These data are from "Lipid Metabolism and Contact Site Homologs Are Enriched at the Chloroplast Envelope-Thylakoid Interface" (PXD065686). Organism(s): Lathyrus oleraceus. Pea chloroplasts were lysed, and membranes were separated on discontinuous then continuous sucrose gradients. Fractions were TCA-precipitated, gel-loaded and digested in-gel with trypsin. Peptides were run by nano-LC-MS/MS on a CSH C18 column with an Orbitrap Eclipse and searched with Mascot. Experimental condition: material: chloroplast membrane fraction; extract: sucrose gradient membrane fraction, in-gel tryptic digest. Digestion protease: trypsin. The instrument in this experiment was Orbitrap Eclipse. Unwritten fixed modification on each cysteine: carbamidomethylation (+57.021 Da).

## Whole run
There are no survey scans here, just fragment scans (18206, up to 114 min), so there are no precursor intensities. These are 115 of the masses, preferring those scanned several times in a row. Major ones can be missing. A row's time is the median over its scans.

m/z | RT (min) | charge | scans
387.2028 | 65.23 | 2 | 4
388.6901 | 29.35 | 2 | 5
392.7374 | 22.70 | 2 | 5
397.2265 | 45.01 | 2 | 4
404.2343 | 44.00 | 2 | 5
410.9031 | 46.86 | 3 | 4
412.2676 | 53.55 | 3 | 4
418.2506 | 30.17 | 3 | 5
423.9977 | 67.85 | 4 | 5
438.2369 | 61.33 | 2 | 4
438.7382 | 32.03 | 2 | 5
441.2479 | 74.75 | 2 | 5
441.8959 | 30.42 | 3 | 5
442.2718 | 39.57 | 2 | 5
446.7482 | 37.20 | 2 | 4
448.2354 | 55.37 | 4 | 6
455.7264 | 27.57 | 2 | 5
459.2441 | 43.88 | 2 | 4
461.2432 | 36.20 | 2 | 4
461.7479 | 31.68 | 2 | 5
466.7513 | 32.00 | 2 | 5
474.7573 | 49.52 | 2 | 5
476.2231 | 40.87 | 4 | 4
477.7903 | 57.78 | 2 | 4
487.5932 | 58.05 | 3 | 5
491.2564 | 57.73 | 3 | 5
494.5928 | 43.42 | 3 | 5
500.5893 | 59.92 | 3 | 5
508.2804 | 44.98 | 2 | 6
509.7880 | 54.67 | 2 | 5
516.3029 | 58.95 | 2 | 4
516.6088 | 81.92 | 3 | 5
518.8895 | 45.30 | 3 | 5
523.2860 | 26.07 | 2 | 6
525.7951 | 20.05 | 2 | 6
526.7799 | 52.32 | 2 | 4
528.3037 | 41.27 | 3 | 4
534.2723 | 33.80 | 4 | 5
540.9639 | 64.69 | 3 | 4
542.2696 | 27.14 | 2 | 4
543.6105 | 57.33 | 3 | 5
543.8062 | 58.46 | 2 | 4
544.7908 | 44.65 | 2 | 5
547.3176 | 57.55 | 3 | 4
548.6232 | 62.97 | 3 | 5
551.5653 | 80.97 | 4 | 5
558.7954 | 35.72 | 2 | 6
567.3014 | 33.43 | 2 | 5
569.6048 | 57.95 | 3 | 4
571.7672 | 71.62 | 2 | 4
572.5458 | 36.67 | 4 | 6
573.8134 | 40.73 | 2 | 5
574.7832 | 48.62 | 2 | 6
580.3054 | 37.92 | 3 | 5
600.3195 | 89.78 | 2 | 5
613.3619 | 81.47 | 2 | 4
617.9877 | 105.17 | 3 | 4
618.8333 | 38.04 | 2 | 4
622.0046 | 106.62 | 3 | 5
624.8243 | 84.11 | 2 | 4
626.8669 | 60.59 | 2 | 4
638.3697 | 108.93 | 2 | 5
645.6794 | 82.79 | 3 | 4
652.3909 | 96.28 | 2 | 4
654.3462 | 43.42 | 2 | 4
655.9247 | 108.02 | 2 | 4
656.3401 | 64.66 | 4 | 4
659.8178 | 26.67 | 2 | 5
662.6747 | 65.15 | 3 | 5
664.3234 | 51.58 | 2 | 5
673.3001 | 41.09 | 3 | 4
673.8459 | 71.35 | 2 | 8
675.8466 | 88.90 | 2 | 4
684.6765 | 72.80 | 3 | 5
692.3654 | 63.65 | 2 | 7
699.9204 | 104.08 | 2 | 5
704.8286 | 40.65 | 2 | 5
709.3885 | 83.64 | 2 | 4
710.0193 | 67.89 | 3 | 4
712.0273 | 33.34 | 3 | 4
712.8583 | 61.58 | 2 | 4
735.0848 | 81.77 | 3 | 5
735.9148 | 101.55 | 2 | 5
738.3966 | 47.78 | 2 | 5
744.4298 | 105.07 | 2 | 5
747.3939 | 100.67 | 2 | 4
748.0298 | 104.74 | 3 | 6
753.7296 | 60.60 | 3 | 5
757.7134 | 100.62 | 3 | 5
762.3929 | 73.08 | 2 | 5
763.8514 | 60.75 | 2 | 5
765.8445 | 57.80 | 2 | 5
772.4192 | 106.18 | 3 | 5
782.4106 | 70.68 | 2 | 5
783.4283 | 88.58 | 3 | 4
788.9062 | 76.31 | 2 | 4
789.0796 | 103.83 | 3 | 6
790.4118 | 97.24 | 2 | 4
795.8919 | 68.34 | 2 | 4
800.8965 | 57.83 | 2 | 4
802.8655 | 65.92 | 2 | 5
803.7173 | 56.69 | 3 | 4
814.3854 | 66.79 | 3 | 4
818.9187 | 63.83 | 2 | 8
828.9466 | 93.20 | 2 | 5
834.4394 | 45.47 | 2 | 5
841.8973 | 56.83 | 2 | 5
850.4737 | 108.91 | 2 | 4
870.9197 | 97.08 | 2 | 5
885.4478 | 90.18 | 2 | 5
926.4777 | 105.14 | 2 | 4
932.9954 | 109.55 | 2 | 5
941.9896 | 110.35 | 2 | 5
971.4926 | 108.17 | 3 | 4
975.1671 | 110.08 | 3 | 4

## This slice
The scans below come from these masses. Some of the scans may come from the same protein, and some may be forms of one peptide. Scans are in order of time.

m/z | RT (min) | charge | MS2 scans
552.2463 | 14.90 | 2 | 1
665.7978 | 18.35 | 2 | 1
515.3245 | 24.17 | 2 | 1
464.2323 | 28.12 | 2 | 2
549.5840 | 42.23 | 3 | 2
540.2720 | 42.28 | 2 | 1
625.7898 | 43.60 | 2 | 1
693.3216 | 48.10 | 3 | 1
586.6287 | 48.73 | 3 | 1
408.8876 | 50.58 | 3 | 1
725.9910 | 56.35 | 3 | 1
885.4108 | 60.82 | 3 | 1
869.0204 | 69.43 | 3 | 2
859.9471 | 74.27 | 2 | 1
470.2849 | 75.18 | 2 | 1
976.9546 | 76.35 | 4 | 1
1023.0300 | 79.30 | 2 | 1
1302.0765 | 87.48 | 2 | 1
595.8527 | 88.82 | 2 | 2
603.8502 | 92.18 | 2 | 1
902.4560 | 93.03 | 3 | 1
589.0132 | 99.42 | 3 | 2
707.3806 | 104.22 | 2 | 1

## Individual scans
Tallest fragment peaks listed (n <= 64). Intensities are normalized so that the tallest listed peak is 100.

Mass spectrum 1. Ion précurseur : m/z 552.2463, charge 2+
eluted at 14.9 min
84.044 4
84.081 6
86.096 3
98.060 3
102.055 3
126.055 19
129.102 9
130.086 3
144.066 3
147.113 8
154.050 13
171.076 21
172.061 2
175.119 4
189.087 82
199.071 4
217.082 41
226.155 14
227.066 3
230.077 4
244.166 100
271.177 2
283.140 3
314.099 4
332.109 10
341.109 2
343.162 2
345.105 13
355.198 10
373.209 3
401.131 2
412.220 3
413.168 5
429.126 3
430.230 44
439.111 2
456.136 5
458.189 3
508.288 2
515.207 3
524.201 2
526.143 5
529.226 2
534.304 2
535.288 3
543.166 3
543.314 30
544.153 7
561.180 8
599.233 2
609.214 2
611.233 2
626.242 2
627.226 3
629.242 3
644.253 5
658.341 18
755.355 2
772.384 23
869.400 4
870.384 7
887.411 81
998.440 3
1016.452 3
Fragment matches:
mz,ion
147.11,y1
244.17,y2
373.21,y3
430.23,y4
543.31,y5
658.34,y6
772.38,y7
887.41,y8
1016.45,y9
217.08,b2
332.11,b3
561.18,b5
129.10,y1-H2O
130.09,y1-NH3
226.16,y2-H2O
355.20,y3-H2O
412.22,y4-H2O
755.36,y7-NH3
869.40,y8-H2O
870.38,y8-NH3
998.44,y9-H2O
199.07,b2-H2O
314.10,b3-H2O
429.13,b4-NH3
543.17,b5-H2O
544.15,b5-NH3
189.09,a2
230.08,DN internal
343.16,NDI internal
345.11,DND internal
458.19,DNDI internal
84.04,immonium E-H2O
84.08,immonium K-NH3
86.10,immonium L/I
102.06,immonium E
Peptide matches:
  SEDNDIGEPK [0.99]

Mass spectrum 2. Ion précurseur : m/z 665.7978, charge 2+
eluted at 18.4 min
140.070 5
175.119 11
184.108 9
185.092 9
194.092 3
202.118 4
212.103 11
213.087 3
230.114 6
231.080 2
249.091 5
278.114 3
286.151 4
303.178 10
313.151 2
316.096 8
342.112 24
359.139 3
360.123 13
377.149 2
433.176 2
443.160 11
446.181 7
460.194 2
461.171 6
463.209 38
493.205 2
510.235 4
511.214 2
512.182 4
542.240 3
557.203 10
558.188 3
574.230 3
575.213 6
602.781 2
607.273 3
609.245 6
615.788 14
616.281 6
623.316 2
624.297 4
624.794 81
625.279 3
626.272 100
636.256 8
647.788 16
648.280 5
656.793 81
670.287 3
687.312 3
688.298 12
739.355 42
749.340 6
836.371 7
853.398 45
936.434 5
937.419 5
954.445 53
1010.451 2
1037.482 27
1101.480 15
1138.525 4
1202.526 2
Fragment matches:
mz,ion
175.12,y1
303.18,y2
463.21,y3
626.27,y4
739.36,y5
853.40,y6
954.45,y7
1101.48,y8
1202.53,y9
230.11,b2
377.15,b3
286.15,y2-NH3
446.18,y3-NH3
609.25,y4-NH3
836.37,y6-NH3
936.43,y7-H2O
937.42,y7-NH3
1037.48,y8-CH4SO
542.24,y8-H2O++
1138.53,y9-CH4SO
212.10,b2-H2O
213.09,b2-NH3
313.15,b3-CH4SO
359.14,b3-H2O
360.12,b3-NH3
461.17,b4-NH3
574.23,b5-H2O
575.21,b5-NH3
687.31,b6-H2O
688.30,b6-NH3
202.12,a2
656.79,parent-H2O++
231.08,TM[Oxidation]-H2O internal
249.09,TM[Oxidation] internal
Peptide matches:
  QTM[Oxidation]TNIYCQR [0.99]

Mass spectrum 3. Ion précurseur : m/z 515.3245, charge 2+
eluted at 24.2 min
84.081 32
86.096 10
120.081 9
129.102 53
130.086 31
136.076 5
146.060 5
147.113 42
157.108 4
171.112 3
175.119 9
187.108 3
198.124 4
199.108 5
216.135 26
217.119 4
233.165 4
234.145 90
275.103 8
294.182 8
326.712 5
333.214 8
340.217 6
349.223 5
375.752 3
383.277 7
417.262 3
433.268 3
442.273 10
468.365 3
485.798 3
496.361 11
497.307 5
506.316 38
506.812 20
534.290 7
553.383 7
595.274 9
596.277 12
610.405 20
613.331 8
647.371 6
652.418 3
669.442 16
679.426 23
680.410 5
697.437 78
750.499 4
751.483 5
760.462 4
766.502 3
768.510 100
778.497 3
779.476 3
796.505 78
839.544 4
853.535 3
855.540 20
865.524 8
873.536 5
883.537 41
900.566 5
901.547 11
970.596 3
Fragment matches:
mz,ion
147.11,y1
234.15,y2
333.21,y3
534.29,y6
647.37,y7
760.46,y8
873.54,y9
383.28,b3
496.36,b4
553.38,b5
610.41,b6
697.44,b7
349.22,b7++
796.51,b8
883.54,b9
442.27,b9++
129.10,y1-H2O
130.09,y1-NH3
216.14,y2-H2O
217.12,y2-NH3
679.43,b7-H2O
680.41,b7-NH3
340.22,b7-H2O++
778.50,b8-H2O
779.48,b8-NH3
865.52,b9-H2O
433.27,b9-H2O++
468.37,a4
669.44,a7
768.51,a8
855.54,a9
506.32,parent-H2O++
506.81,parent-NH3++
171.11,LG internal
187.11,SV internal
84.08,immonium K-NH3
86.10,immonium L/I
Peptide matches:
  RLILGGSVSK [0.99]

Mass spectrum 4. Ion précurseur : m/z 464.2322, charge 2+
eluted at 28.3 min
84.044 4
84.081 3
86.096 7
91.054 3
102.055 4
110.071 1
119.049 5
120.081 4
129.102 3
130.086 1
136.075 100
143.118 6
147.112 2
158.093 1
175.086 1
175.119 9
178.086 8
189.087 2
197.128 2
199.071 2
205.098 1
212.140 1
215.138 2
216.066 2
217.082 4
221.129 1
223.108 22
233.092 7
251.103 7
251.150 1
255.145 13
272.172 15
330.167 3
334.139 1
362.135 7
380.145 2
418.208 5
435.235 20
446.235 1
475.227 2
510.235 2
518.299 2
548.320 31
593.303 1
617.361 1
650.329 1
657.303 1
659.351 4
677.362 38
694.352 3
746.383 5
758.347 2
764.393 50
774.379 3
Fragment matches:
mz,ion
175.12,y1
272.17,y2
435.24,y3
548.32,y4
677.36,y5
764.39,y6
251.10,b2
380.15,b3
158.09,y1-NH3
255.15,y2-NH3
418.21,y3-NH3
659.35,y5-H2O
746.38,y6-H2O
233.09,b2-H2O
362.14,b3-H2O
223.11,a2
189.09,SE-CO internal
199.07,SE-H2O internal
217.08,SE internal
330.17,SEI internal
84.04,immonium E-H2O
86.10,immonium L/I
102.06,immonium E
136.08,immonium Y
Peptide matches:
  YSEIYPR [0.99]

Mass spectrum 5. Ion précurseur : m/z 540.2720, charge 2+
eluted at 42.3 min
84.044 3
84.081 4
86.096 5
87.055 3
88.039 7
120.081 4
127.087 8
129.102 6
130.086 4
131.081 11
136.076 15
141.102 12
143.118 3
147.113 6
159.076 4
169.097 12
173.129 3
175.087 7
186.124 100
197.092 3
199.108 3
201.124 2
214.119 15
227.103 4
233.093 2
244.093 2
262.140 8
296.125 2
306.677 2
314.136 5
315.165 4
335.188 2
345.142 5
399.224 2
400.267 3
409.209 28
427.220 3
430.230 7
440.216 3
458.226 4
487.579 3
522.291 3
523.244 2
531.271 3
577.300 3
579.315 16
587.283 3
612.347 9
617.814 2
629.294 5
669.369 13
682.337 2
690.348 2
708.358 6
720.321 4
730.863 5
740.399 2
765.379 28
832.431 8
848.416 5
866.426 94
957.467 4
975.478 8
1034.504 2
Fragment matches:
mz,ion
147.11,y1
262.14,y2
409.21,y3
522.29,y4
579.32,y5
708.36,y6
765.38,y7
866.43,y8
214.12,b2
315.17,b3
129.10,y1-H2O
130.09,y1-NH3
690.35,y6-H2O
848.42,y8-H2O
197.09,b2-NH3
87.06,a1
186.12,a2
531.27,parent-H2O++
131.08,TG-CO internal
159.08,TG internal
173.13,VT-CO internal
201.12,VT internal
244.09,GEG internal
345.14,TGEG internal
84.04,immonium E-H2O
84.08,immonium K-NH3
86.10,immonium L/I
88.04,immonium D
120.08,immonium F
Peptide matches:
  NVTGEGIFDK [0.99]

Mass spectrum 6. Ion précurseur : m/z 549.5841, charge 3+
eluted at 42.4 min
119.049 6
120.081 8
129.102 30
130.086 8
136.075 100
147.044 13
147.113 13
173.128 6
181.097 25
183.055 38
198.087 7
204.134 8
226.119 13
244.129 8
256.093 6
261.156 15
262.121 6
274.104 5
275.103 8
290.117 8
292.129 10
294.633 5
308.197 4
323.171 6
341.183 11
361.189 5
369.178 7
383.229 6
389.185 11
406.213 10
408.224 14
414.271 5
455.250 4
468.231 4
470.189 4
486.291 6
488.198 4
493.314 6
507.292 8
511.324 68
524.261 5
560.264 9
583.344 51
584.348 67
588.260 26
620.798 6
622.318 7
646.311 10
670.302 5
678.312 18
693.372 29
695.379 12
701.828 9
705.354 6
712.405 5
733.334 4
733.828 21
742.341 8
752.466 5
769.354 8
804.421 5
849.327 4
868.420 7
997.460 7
Fragment matches: no ion series assigned
Peptide matches: unidentified

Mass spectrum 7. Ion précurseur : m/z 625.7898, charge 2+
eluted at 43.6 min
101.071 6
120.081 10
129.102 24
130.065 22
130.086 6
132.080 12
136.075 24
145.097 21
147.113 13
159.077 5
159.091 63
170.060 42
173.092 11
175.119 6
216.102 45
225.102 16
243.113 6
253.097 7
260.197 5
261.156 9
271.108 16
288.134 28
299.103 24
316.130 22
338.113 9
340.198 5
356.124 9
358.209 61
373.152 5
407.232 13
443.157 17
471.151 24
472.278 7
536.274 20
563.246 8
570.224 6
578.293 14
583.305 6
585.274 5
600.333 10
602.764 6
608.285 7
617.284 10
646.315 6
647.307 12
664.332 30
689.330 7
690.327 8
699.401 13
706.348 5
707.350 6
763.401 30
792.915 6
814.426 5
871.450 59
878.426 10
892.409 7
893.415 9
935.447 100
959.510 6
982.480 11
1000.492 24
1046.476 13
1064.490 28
Fragment matches:
mz,ion
147.11,y1
260.20,y2
407.23,y3
536.27,y4
664.33,y5
763.40,y6
878.43,y7
935.45,y8
1064.49,y9
316.13,b2
373.15,b3
129.10,y1-H2O
130.09,y1-NH3
472.28,y4-CH4SO
600.33,y5-CH4SO
647.31,y5-NH3
699.40,y6-CH4SO
814.43,y7-CH4SO
871.45,y8-CH4SO
1000.49,y9-CH4SO
1046.48,y9-H2O
288.13,a2
101.07,immonium Q
159.09,immonium W
Peptide matches:
  WEGDVQEM[Oxidation]LK [0.99]

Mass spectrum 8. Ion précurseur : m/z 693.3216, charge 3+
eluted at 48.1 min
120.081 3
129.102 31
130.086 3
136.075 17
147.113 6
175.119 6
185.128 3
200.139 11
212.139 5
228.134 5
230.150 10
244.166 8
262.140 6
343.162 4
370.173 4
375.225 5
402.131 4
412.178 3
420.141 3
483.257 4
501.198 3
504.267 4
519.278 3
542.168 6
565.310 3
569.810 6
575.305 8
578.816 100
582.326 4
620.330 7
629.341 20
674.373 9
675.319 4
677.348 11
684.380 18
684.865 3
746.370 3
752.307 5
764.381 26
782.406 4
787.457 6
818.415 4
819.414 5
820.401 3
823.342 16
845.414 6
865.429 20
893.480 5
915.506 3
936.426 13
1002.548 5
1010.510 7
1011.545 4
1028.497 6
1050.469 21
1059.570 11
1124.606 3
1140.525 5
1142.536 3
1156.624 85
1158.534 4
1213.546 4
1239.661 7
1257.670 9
Fragment matches:
mz,ion
147.11,y1
244.17,y2
519.28,y5
620.33,y6
677.35,y7
764.38,y8
865.43,y9
1028.50,y10
1142.54,y11
542.17,b4
752.31,b6
823.34,b7
412.18,b7++
936.43,b8
1050.47,b9
129.10,y1-H2O
130.09,y1-NH3
746.37,y8-H2O
136.08,immonium Y
Peptide matches:
  DECHPIALNYTSGTTSSPK [0.99]
Apparently also in the isolation window: KTPGSQIVAELDK, 2+, precursor 693.39. Ions: b2 230.15, y2 262.14, y3 375.23, y4 504.27, y5 575.31, y6 674.37, y7 787.46, y9 1002.55, b10 1011.55, y10 1059.57, y11 1156.62, b12 1239.66, y12 1257.67

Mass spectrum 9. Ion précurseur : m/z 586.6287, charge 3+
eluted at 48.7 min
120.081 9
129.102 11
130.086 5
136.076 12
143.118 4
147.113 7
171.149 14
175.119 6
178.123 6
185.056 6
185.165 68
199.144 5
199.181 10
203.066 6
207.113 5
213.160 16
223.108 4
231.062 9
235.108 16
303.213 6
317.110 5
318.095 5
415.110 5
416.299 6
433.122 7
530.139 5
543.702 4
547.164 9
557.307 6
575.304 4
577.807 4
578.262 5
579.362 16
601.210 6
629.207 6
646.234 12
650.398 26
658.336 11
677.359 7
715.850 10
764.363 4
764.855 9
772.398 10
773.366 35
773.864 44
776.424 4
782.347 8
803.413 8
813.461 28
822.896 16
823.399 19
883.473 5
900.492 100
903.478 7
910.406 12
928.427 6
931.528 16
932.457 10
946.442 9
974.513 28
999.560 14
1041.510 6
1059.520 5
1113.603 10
Fragment matches:
mz,ion
147.11,y1
303.21,y2
416.30,y3
579.36,y4
650.40,y5
813.46,y6
900.49,y7
999.56,y8
1113.60,y9
557.31,y9++
658.34,y11++
715.85,y12++
773.37,y13++
822.90,y14++
213.16,b2
129.10,y1-H2O
130.09,y1-NH3
883.47,y7-NH3
764.36,y13-H2O++
764.86,y13-NH3++
185.17,a2
185.06,DS-H2O internal
203.07,DS internal
207.11,YA-CO internal
231.06,DD internal
235.11,YA internal
317.11,SDN internal
318.10,DDS internal
433.12,DDSD internal
136.08,immonium Y
773.86,y13++ 13C
823.40,y14++ 13C
Peptide matches:
  IVDDSDNVSYAYLRK [0.99]

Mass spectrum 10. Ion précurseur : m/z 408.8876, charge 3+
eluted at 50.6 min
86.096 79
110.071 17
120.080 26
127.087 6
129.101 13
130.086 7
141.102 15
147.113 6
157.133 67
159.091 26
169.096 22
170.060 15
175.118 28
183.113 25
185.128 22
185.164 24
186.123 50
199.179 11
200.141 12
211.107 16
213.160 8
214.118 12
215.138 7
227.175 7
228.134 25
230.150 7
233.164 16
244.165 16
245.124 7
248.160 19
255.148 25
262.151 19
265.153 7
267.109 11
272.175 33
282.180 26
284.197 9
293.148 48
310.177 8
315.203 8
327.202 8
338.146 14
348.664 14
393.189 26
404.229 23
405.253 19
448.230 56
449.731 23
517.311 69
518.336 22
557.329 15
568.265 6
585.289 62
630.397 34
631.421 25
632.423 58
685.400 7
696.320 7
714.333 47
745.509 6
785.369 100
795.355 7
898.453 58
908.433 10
Fragment matches:
mz,ion
175.12,y1
262.15,y2
448.23,y3
585.29,y4
293.15,y4++
714.33,y5
785.37,y6
393.19,y6++
898.45,y7
449.73,y7++
228.13,b2
327.20,b3
245.12,y2-NH3
568.27,y4-NH3
696.32,y5-H2O
348.66,y5-H2O++
211.11,b2-NH3
310.18,b3-NH3
200.14,a2
157.13,LA-CO internal
185.13,LA internal
185.16,VL-CO internal
186.12,NV-CO internal
213.16,VL internal
214.12,NV internal
267.11,EH internal
284.20,VLA internal
338.15,AEH internal
86.10,immonium L/I
110.07,immonium H
159.09,immonium W
Peptide matches:
  LNVLAEHWSR [0.99]

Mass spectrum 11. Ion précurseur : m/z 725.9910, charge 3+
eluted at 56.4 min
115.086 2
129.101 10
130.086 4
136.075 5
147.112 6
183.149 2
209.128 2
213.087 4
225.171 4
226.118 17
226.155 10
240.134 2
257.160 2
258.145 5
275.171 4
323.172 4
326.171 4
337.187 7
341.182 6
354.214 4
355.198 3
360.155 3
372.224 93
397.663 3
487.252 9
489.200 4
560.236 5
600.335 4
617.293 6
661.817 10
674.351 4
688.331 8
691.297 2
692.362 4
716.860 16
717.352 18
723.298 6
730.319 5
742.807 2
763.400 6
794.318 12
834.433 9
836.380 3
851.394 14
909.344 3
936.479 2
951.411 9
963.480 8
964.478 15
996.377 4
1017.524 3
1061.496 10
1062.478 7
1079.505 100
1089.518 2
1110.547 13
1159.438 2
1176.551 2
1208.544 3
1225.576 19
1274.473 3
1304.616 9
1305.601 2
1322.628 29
Fragment matches:
mz,ion
147.11,y1
794.32,y6
397.66,y6++
909.34,y7
996.38,y8
1159.44,y9
1274.47,y10
742.81,y12++
258.15,b2
692.36,b6
1017.52,b9
129.10,y1-H2O
130.09,y1-NH3
730.32,y6-CH4SO
240.13,b2-H2O
674.35,b6-H2O
136.08,immonium Y
Peptide matches:
  EKSTFVPIDYSDPNCM[Oxidation]EK [0.90]
Apparently also in the isolation window: KPDFEAYIDPQK, 2+, precursor 725.86. Ions: b2 226.16, y2 275.17, b3 341.18, y3 372.22, y4 487.25, y5 600.34, b5 617.29, b6 688.33, y6 763.40, y7 834.43, b7 851.39, y8 963.48, b8 964.48, b9 1079.51, y9 1110.55, b10 1176.55, y10 1225.58, b11 1304.62, y11 1322.63

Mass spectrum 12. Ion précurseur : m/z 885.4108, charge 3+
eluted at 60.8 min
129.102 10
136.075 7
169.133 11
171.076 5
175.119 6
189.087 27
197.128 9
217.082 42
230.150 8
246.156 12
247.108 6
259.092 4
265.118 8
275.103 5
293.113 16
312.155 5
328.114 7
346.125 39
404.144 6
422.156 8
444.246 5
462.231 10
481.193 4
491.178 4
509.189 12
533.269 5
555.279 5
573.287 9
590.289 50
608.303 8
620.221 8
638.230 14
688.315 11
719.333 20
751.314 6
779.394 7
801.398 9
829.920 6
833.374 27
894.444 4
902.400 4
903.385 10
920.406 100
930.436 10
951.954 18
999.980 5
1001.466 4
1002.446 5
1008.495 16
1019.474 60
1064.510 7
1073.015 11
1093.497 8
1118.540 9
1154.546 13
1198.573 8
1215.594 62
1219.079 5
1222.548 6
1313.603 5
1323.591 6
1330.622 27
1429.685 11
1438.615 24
Fragment matches: no ion series assigned
Peptide matches: unassigned
A peptide near this m/z would explain some peaks: SEEYEIDETKVDPVVSNEGASEAR, 3+, precursor 885.08. Ions: y1 175.12, b2 217.08, y2 246.16, b3 346.13, y4 462.23, b4 509.19, y5 533.27, y6 590.29, b5 638.23, y7 719.33, b6 751.31, y8 833.37, y9 920.41, y10 1019.47, y11 1118.54, y12 1215.59, b11 1323.59, y13 1330.62, y14 1429.69, b12 1438.62

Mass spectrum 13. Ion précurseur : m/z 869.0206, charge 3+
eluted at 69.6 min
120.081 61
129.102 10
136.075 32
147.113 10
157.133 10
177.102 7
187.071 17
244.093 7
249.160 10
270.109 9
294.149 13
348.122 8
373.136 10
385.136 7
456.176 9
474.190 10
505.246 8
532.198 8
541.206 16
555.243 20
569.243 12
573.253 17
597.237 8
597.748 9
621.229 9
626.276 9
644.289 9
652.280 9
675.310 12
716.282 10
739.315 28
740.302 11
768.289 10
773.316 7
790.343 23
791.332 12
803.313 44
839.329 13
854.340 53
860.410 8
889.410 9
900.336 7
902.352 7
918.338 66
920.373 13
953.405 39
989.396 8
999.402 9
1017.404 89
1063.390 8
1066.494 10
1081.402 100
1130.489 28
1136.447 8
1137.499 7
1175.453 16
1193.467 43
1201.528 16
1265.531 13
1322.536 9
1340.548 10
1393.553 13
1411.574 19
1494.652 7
Fragment matches: no ion series assigned
Peptide matches: no confident match

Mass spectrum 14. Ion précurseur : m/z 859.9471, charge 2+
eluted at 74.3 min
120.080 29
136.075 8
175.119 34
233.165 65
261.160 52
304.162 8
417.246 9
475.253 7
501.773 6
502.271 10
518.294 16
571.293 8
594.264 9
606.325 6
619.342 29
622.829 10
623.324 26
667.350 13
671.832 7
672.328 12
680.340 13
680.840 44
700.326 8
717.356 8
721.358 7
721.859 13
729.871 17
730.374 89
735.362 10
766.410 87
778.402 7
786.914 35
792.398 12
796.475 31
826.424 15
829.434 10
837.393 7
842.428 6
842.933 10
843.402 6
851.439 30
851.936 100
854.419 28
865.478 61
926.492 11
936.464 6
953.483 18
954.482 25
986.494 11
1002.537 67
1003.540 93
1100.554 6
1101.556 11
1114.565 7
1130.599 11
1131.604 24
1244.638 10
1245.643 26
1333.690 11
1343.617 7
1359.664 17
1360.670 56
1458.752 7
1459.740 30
Fragment matches:
mz,ion
175.12,y1
304.16,y2
417.25,y3
518.29,y4
619.34,y5
766.41,y6
865.48,y7
1002.54,y8
501.77,y8++
1130.60,y9
1244.64,y10
622.83,y10++
1359.66,y11
680.34,y11++
729.87,y12++
261.16,b2
475.25,b4
717.36,b6
854.42,b7
953.48,b8
1100.55,b9
721.36,y12-NH3++
571.29,b5-H2O
700.33,b6-NH3
837.39,b7-NH3
936.46,b8-NH3
233.17,a2
826.42,a7
851.44,parent-NH3++
120.08,immonium F
Peptide matches:
  FLVDNQHVFTTLER [0.99]

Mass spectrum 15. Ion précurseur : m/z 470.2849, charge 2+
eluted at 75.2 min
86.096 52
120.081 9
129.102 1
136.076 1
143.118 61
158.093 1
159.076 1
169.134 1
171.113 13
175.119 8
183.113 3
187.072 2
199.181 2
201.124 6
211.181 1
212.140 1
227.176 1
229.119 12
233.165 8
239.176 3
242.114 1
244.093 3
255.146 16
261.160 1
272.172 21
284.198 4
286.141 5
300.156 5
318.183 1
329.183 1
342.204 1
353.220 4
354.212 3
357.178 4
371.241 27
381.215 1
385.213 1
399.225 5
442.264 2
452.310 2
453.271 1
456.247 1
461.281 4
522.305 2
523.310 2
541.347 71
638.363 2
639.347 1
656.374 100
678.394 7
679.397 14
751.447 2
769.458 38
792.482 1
Fragment matches:
mz,ion
175.12,y1
272.17,y2
371.24,y3
541.35,y5
656.37,y6
769.46,y7
171.11,b2
284.20,b3
399.23,b4
158.09,y1-NH3
255.15,y2-NH3
354.21,y3-NH3
638.36,y6-H2O
639.35,y6-NH3
751.45,y7-H2O
381.22,b4-H2O
143.12,a2
461.28,parent-H2O++
159.08,DA-CO internal
187.07,DA internal
199.18,LL-CO internal
201.12,LD-CO internal
227.18,LL internal
229.12,LD internal
286.14,DAV internal
300.16,LDA internal
342.20,LLD internal
86.10,immonium L/I
Peptide matches:
  GLLDAVVPR [0.99]

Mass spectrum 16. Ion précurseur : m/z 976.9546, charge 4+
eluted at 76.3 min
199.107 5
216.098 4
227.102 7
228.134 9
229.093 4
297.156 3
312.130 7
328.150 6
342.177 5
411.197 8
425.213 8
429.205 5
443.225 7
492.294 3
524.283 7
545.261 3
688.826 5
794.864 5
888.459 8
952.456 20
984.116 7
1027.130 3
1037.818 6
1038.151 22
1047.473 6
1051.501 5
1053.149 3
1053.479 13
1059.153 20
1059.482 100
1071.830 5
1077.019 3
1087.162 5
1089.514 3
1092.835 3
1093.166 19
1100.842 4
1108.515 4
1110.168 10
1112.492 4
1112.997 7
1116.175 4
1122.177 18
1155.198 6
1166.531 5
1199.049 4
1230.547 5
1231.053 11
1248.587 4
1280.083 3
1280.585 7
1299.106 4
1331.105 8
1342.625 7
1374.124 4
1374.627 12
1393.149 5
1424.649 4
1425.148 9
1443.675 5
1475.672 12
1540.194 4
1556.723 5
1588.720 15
Fragment matches:
mz,ion
492.29,y4
952.46,y8
1089.51,y9
545.26,y9++
688.83,y11++
1588.72,y13
794.86,y13++
1108.52,y18++
1230.55,y20++
1280.08,y21++
1374.12,y23++
1424.65,y24++
1059.15,y27+++
1092.84,y28+++
228.13,b2
342.18,b3
443.23,b4
888.46,y8-CH4SO
425.21,b4-H2O
524.28,b5-H2O
1199.05,b22-NH3++
328.15,TPE internal
1231.05,y20++ 13C
1280.59,y21++ 13C
1374.63,y23++ 13C
1425.15,y24++ 13C
Peptide matches:
  INNTVSTPETTSTVEDDENRIPDTWHPSM[Oxidation]EGFIR [0.90]

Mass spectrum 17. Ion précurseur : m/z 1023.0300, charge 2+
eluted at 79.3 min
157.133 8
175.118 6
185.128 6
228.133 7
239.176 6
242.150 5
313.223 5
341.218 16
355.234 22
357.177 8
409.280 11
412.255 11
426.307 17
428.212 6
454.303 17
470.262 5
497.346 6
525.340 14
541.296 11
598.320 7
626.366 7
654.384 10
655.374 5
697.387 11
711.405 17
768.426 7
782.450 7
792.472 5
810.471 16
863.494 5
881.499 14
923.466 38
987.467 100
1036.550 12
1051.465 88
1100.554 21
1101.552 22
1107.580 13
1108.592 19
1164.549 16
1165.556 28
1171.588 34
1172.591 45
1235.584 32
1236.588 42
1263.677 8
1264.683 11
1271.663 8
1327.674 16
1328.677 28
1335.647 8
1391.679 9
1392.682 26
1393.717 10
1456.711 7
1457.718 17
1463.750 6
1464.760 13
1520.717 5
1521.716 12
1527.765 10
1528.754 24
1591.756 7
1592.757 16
Fragment matches:
mz,ion
175.12,y1
1051.47,y9
1164.55,y10
1235.58,y11
1391.68,y13
1520.72,y14
1591.76,y15
185.13,b2
355.23,b4
454.30,b5
525.34,b6
654.38,b7
711.41,b8
810.47,b9
881.50,b10
987.47,y9-CH4SO
1100.55,y10-CH4SO
1171.59,y11-CH4SO
1327.67,y13-CH4SO
1456.71,y14-CH4SO
1527.77,y15-CH4SO
863.49,b10-H2O
157.13,a2
426.31,a5
497.35,a6
228.13,GVA internal
341.22,LGVA internal
357.18,GVAE internal
1101.55,y10-CH4SO 13C
1172.59,y11-CH4SO 13C
1236.59,y11 13C
Peptide matches:
  ALLGVAEGVALPSM[Oxidation]NNM[Oxidation]VAR [0.99]

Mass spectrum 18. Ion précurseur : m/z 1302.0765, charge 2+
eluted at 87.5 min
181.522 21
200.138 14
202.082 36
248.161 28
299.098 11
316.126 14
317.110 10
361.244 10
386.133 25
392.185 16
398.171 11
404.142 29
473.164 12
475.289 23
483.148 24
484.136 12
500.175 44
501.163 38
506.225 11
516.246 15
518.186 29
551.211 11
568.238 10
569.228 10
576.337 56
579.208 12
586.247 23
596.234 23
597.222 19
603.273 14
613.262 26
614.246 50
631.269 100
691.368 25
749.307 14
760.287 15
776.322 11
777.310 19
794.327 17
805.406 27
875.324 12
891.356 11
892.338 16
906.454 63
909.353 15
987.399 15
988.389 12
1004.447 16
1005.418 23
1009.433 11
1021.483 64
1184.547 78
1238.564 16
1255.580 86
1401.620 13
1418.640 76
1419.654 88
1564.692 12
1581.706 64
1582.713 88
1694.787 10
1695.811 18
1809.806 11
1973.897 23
Fragment matches:
mz,ion
248.16,y2
361.24,y3
475.29,y4
576.34,y5
691.37,y6
805.41,y7
906.45,y8
1021.48,y9
1184.55,y10
1255.58,y11
1418.64,y12
1581.71,y13
1694.79,y14
1809.81,y15
317.11,b3
404.14,b4
518.19,b5
631.27,b6
794.33,b7
909.35,b8
1238.56,y11-NH3
1564.69,y13-NH3
299.10,b3-H2O
386.13,b4-H2O
500.18,b5-H2O
501.16,b5-NH3
613.26,b6-H2O
614.25,b6-NH3
776.32,b7-H2O
777.31,b7-NH3
891.36,b8-H2O
892.34,b8-NH3
1005.42,b9-NH3
603.27,a6
202.08,SN internal
316.13,NSN internal
392.19,IYD internal
398.17,YYA internal
506.23,NIYD internal
1419.65,y12 13C
1582.71,y13 13C
Peptide matches:
  DSNSNIYDIYYAYDTNDTNITK [0.99]

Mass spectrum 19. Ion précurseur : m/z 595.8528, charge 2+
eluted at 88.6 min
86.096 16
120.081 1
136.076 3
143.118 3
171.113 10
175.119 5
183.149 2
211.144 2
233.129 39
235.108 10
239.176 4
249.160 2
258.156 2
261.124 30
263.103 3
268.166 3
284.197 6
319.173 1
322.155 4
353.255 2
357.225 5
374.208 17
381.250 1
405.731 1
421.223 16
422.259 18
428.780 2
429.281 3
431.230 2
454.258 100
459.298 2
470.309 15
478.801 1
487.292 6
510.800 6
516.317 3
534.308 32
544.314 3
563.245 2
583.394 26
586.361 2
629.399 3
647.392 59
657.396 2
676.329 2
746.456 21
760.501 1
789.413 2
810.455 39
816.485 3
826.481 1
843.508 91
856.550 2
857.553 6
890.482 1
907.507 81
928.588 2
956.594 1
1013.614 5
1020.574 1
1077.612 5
Fragment matches:
mz,ion
175.12,y1
322.16,y2
421.22,y3
534.31,y4
647.39,y5
810.46,y6
405.73,y6++
907.51,y7
454.26,y7++
510.80,y8++
1077.61,y9
171.11,b2
284.20,b3
381.25,b4
544.31,b5
657.40,b6
258.16,y2-CH4SO
357.23,y3-CH4SO
470.31,y4-CH4SO
583.39,y5-CH4SO
746.46,y6-CH4SO
843.51,y7-CH4SO
890.48,y7-NH3
422.26,y7-CH4SO++
956.59,y8-CH4SO
478.80,y8-CH4SO++
1013.61,y9-CH4SO
143.12,a2
353.26,a4
516.32,a5
629.40,a6
183.15,LP-CO internal
211.14,LP internal
233.13,PY-CO internal
261.12,PY internal
268.17,GLP internal
374.21,LPY internal
431.23,GLPY internal
487.29,LPYL internal
586.36,PYLLV internal
86.10,immonium L/I
136.08,immonium Y
Peptide matches:
  LGLPYLLVM[Oxidation]R [0.99]

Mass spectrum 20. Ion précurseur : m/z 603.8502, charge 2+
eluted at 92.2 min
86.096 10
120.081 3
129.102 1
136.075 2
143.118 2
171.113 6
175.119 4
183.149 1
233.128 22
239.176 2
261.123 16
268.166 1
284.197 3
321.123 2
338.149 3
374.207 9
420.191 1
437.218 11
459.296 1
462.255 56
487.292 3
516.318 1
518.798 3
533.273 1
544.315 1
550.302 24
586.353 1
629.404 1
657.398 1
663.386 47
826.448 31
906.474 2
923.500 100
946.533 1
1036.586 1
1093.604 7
Compared with scan 19, the neutral mass is about 15.99 Da heavier. Shared peaks include scan 19's b2, b3, b5, b6 and y1. Moved by the same mass: scan 19's y2 to 338.15, y3 to 437.22, y4 to 550.30, y5 to 663.39, y6 to 826.45.
Fragment matches:
mz,ion
175.12,y1
338.15,y2
437.22,y3
550.30,y4
663.39,y5
826.45,y6
923.50,y7
462.26,y7++
1036.59,y8
518.80,y8++
1093.60,y9
171.11,b2
284.20,b3
544.32,b5
657.40,b6
321.12,y2-NH3
420.19,y3-NH3
533.27,y4-NH3
906.47,y7-NH3
143.12,a2
516.32,a5
629.40,a6
233.13,PY-CO internal
261.12,PY internal
268.17,GLP internal
374.21,LPY internal
487.29,LPYL internal
86.10,immonium L/I
136.08,immonium Y
Peptide matches:
  LGLPYLLVM[Dioxidation]R [0.90]

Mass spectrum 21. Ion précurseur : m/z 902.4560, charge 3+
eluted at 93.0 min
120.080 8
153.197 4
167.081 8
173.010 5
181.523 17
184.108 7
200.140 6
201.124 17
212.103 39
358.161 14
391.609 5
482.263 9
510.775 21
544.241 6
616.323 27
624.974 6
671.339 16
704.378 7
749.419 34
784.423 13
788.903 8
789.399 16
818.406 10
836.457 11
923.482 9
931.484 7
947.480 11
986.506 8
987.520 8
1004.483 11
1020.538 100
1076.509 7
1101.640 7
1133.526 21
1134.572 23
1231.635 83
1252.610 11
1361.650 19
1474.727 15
Fragment matches:
mz,ion
482.26,y4
749.42,y7
836.46,y8
923.48,y9
1020.54,y10
510.78,y10++
1134.57,y11
1231.64,y12
616.32,y12++
358.16,b3
544.24,b4
947.48,b7
1076.51,b8
1133.53,b9
1361.65,b11
1474.73,b12
200.14,y2-H2O
201.12,a2
184.11,PN-CO internal
212.10,PN internal
120.08,immonium F
Peptide matches:
  DLEWFKQEGVEIPNPSSPGITYAK [0.99]

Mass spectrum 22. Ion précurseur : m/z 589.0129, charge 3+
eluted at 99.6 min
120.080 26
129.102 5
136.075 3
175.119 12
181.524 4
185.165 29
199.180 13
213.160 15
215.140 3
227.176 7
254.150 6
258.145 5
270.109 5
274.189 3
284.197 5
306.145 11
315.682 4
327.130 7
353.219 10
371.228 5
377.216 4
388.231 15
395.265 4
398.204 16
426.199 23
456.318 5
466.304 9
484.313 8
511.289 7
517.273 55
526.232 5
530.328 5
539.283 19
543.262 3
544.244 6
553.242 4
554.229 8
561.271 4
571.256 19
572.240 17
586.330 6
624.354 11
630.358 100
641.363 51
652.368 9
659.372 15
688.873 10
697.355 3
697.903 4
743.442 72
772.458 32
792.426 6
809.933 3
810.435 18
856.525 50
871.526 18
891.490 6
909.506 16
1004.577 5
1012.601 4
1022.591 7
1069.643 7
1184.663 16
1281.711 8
Fragment matches:
mz,ion
175.12,y1
274.19,y2
388.23,y3
517.27,y4
630.36,y5
315.68,y5++
743.44,y6
856.53,y7
1069.64,y10
1184.66,y11
1281.71,y12
641.36,y12++
697.90,y13++
213.16,b2
284.20,b3
371.23,b4
484.31,b5
810.44,b9
909.51,b10
1022.59,b11
353.22,b4-H2O
466.30,b5-H2O
792.43,b9-H2O
891.49,b10-H2O
1004.58,b11-H2O
185.17,a2
456.32,a5
199.18,LL-CO internal
227.18,LL internal
258.15,VAS internal
270.11,PN[Deamidated]G internal
327.13,PN[Deamidated]GG internal
426.20,PN[Deamidated]GGV internal
539.28,PN[Deamidated]GGVL internal
Peptide matches:
  LVASLPN[Deamidated]GGVLLLENVR [0.99]

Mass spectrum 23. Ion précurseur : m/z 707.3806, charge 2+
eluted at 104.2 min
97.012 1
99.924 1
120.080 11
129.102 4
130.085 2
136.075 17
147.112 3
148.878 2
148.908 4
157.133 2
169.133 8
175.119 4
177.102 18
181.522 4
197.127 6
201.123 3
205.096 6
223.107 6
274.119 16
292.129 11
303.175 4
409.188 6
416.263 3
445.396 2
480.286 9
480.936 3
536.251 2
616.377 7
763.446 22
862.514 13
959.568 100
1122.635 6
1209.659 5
Fragment matches:
mz,ion
175.12,y1
303.18,y3
416.26,y4
616.38,y6
763.45,y7
862.51,y8
959.57,y9
480.29,y9++
1122.64,y10
1209.66,y11
205.10,b2
292.13,b3
274.12,b3-H2O
177.10,a2
169.13,PV-CO internal
197.13,PV internal
201.12,SL internal
120.08,immonium F
136.08,immonium Y
Peptide matches:
  GFSYPVFSLLGAR [0.99]

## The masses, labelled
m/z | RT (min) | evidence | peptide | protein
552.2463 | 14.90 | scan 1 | SEDNDIGEPK | Ascorbate transporter (A0A9D4XMV0)
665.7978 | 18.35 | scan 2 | QTM[Oxidation]TNIYCQR | clpP
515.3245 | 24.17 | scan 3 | RLILGGSVSK | Ascorbate transporter (A0A9D4XMV0)
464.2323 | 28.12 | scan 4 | YSEIYPR | accD
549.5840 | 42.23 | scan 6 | unlabelled | -
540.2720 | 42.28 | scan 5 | NVTGEGIFDK | Acyl-activating enzyme 1 (A0A9D5BDN2)
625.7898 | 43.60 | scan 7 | WEGDVQEM[Oxidation]LK | Inactive heme oxygenase 2 (A0A9D4W1Y8)
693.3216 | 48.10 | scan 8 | DECHPIALNYTSGTTSSPK | Acyl-activating enzyme 1 (A0A9D5BDN2)
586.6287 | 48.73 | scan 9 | IVDDSDNVSYAYLRK | Inactive heme oxygenase 2 (A0A9D4W1Y8)
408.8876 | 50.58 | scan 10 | LNVLAEHWSR | Inactive heme oxygenase 2 (A0A9D4W1Y8)
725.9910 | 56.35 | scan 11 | EKSTFVPIDYSDPNCM[Oxidation]EK | accD
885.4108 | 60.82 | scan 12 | unlabelled | -
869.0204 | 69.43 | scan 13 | unlabelled | -
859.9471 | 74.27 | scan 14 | FLVDNQHVFTTLER | Inactive heme oxygenase 2 (A0A9D4W1Y8)
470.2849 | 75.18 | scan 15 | GLLDAVVPR | accD
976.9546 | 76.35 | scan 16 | INNTVSTPETTSTVEDDENRIPDTWHPSM[Oxidation]EGFIR | Inactive heme oxygenase 2 (A0A9D4W1Y8)
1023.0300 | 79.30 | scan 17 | ALLGVAEGVALPSM[Oxidation]NNM[Oxidation]VAR | Anion transporter 4 (A0A9D4YAD3)
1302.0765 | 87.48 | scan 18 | DSNSNIYDIYYAYDTNDTNITK | accD
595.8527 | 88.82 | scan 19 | LGLPYLLVM[Oxidation]R | Ascorbate transporter (A0A9D4XMV0)
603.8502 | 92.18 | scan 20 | LGLPYLLVM[Dioxidation]R | Ascorbate transporter (A0A9D4XMV0)
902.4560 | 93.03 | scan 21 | DLEWFKQEGVEIPNPSSPGITYAK | Inactive heme oxygenase 2 (A0A9D4W1Y8)
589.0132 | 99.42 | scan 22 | LVASLPN[Deamidated]GGVLLLENVR | Phosphoglycerate kinase (A0A9D5B9J8)
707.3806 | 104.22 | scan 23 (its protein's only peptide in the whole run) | GFSYPVFSLLGAR | Phosphatidylserine decarboxylase proenzyme 1, mitochondrial (A0A9D4YNA9) (rests on one peptide)

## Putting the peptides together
- Scans 1, 3, 19 and 20: 3 peptides of Ascorbate transporter (KIW84_045294, A0A9D4XMV0). These scans cover residues 136-145, 268-277 and 373-382 of its 588 residues.
- Scans 4, 11, 15 and 18: 4 peptides of Acetyl-coenzyme A carboxylase carboxyl transferase subunit beta, chloroplastic (accD, P18823). These scans cover residues 53-74, 196-202, 205-222 and 562-570 of its 590 residues.
- Scans 5 and 8: 2 peptides of Acyl-activating enzyme 1 (KIW84_025464, A0A9D5BDN2). These scans cover residues 183-201 and 259-268 of its 555 residues.
- Scans 7, 9, 10, 14, 16 and 21: 6 peptides of Inactive heme oxygenase 2 (KIW84_060302, A0A9D4W1Y8). These scans cover residues 90-152, 164-187, 237-246 and 252-261 of its 287 residues.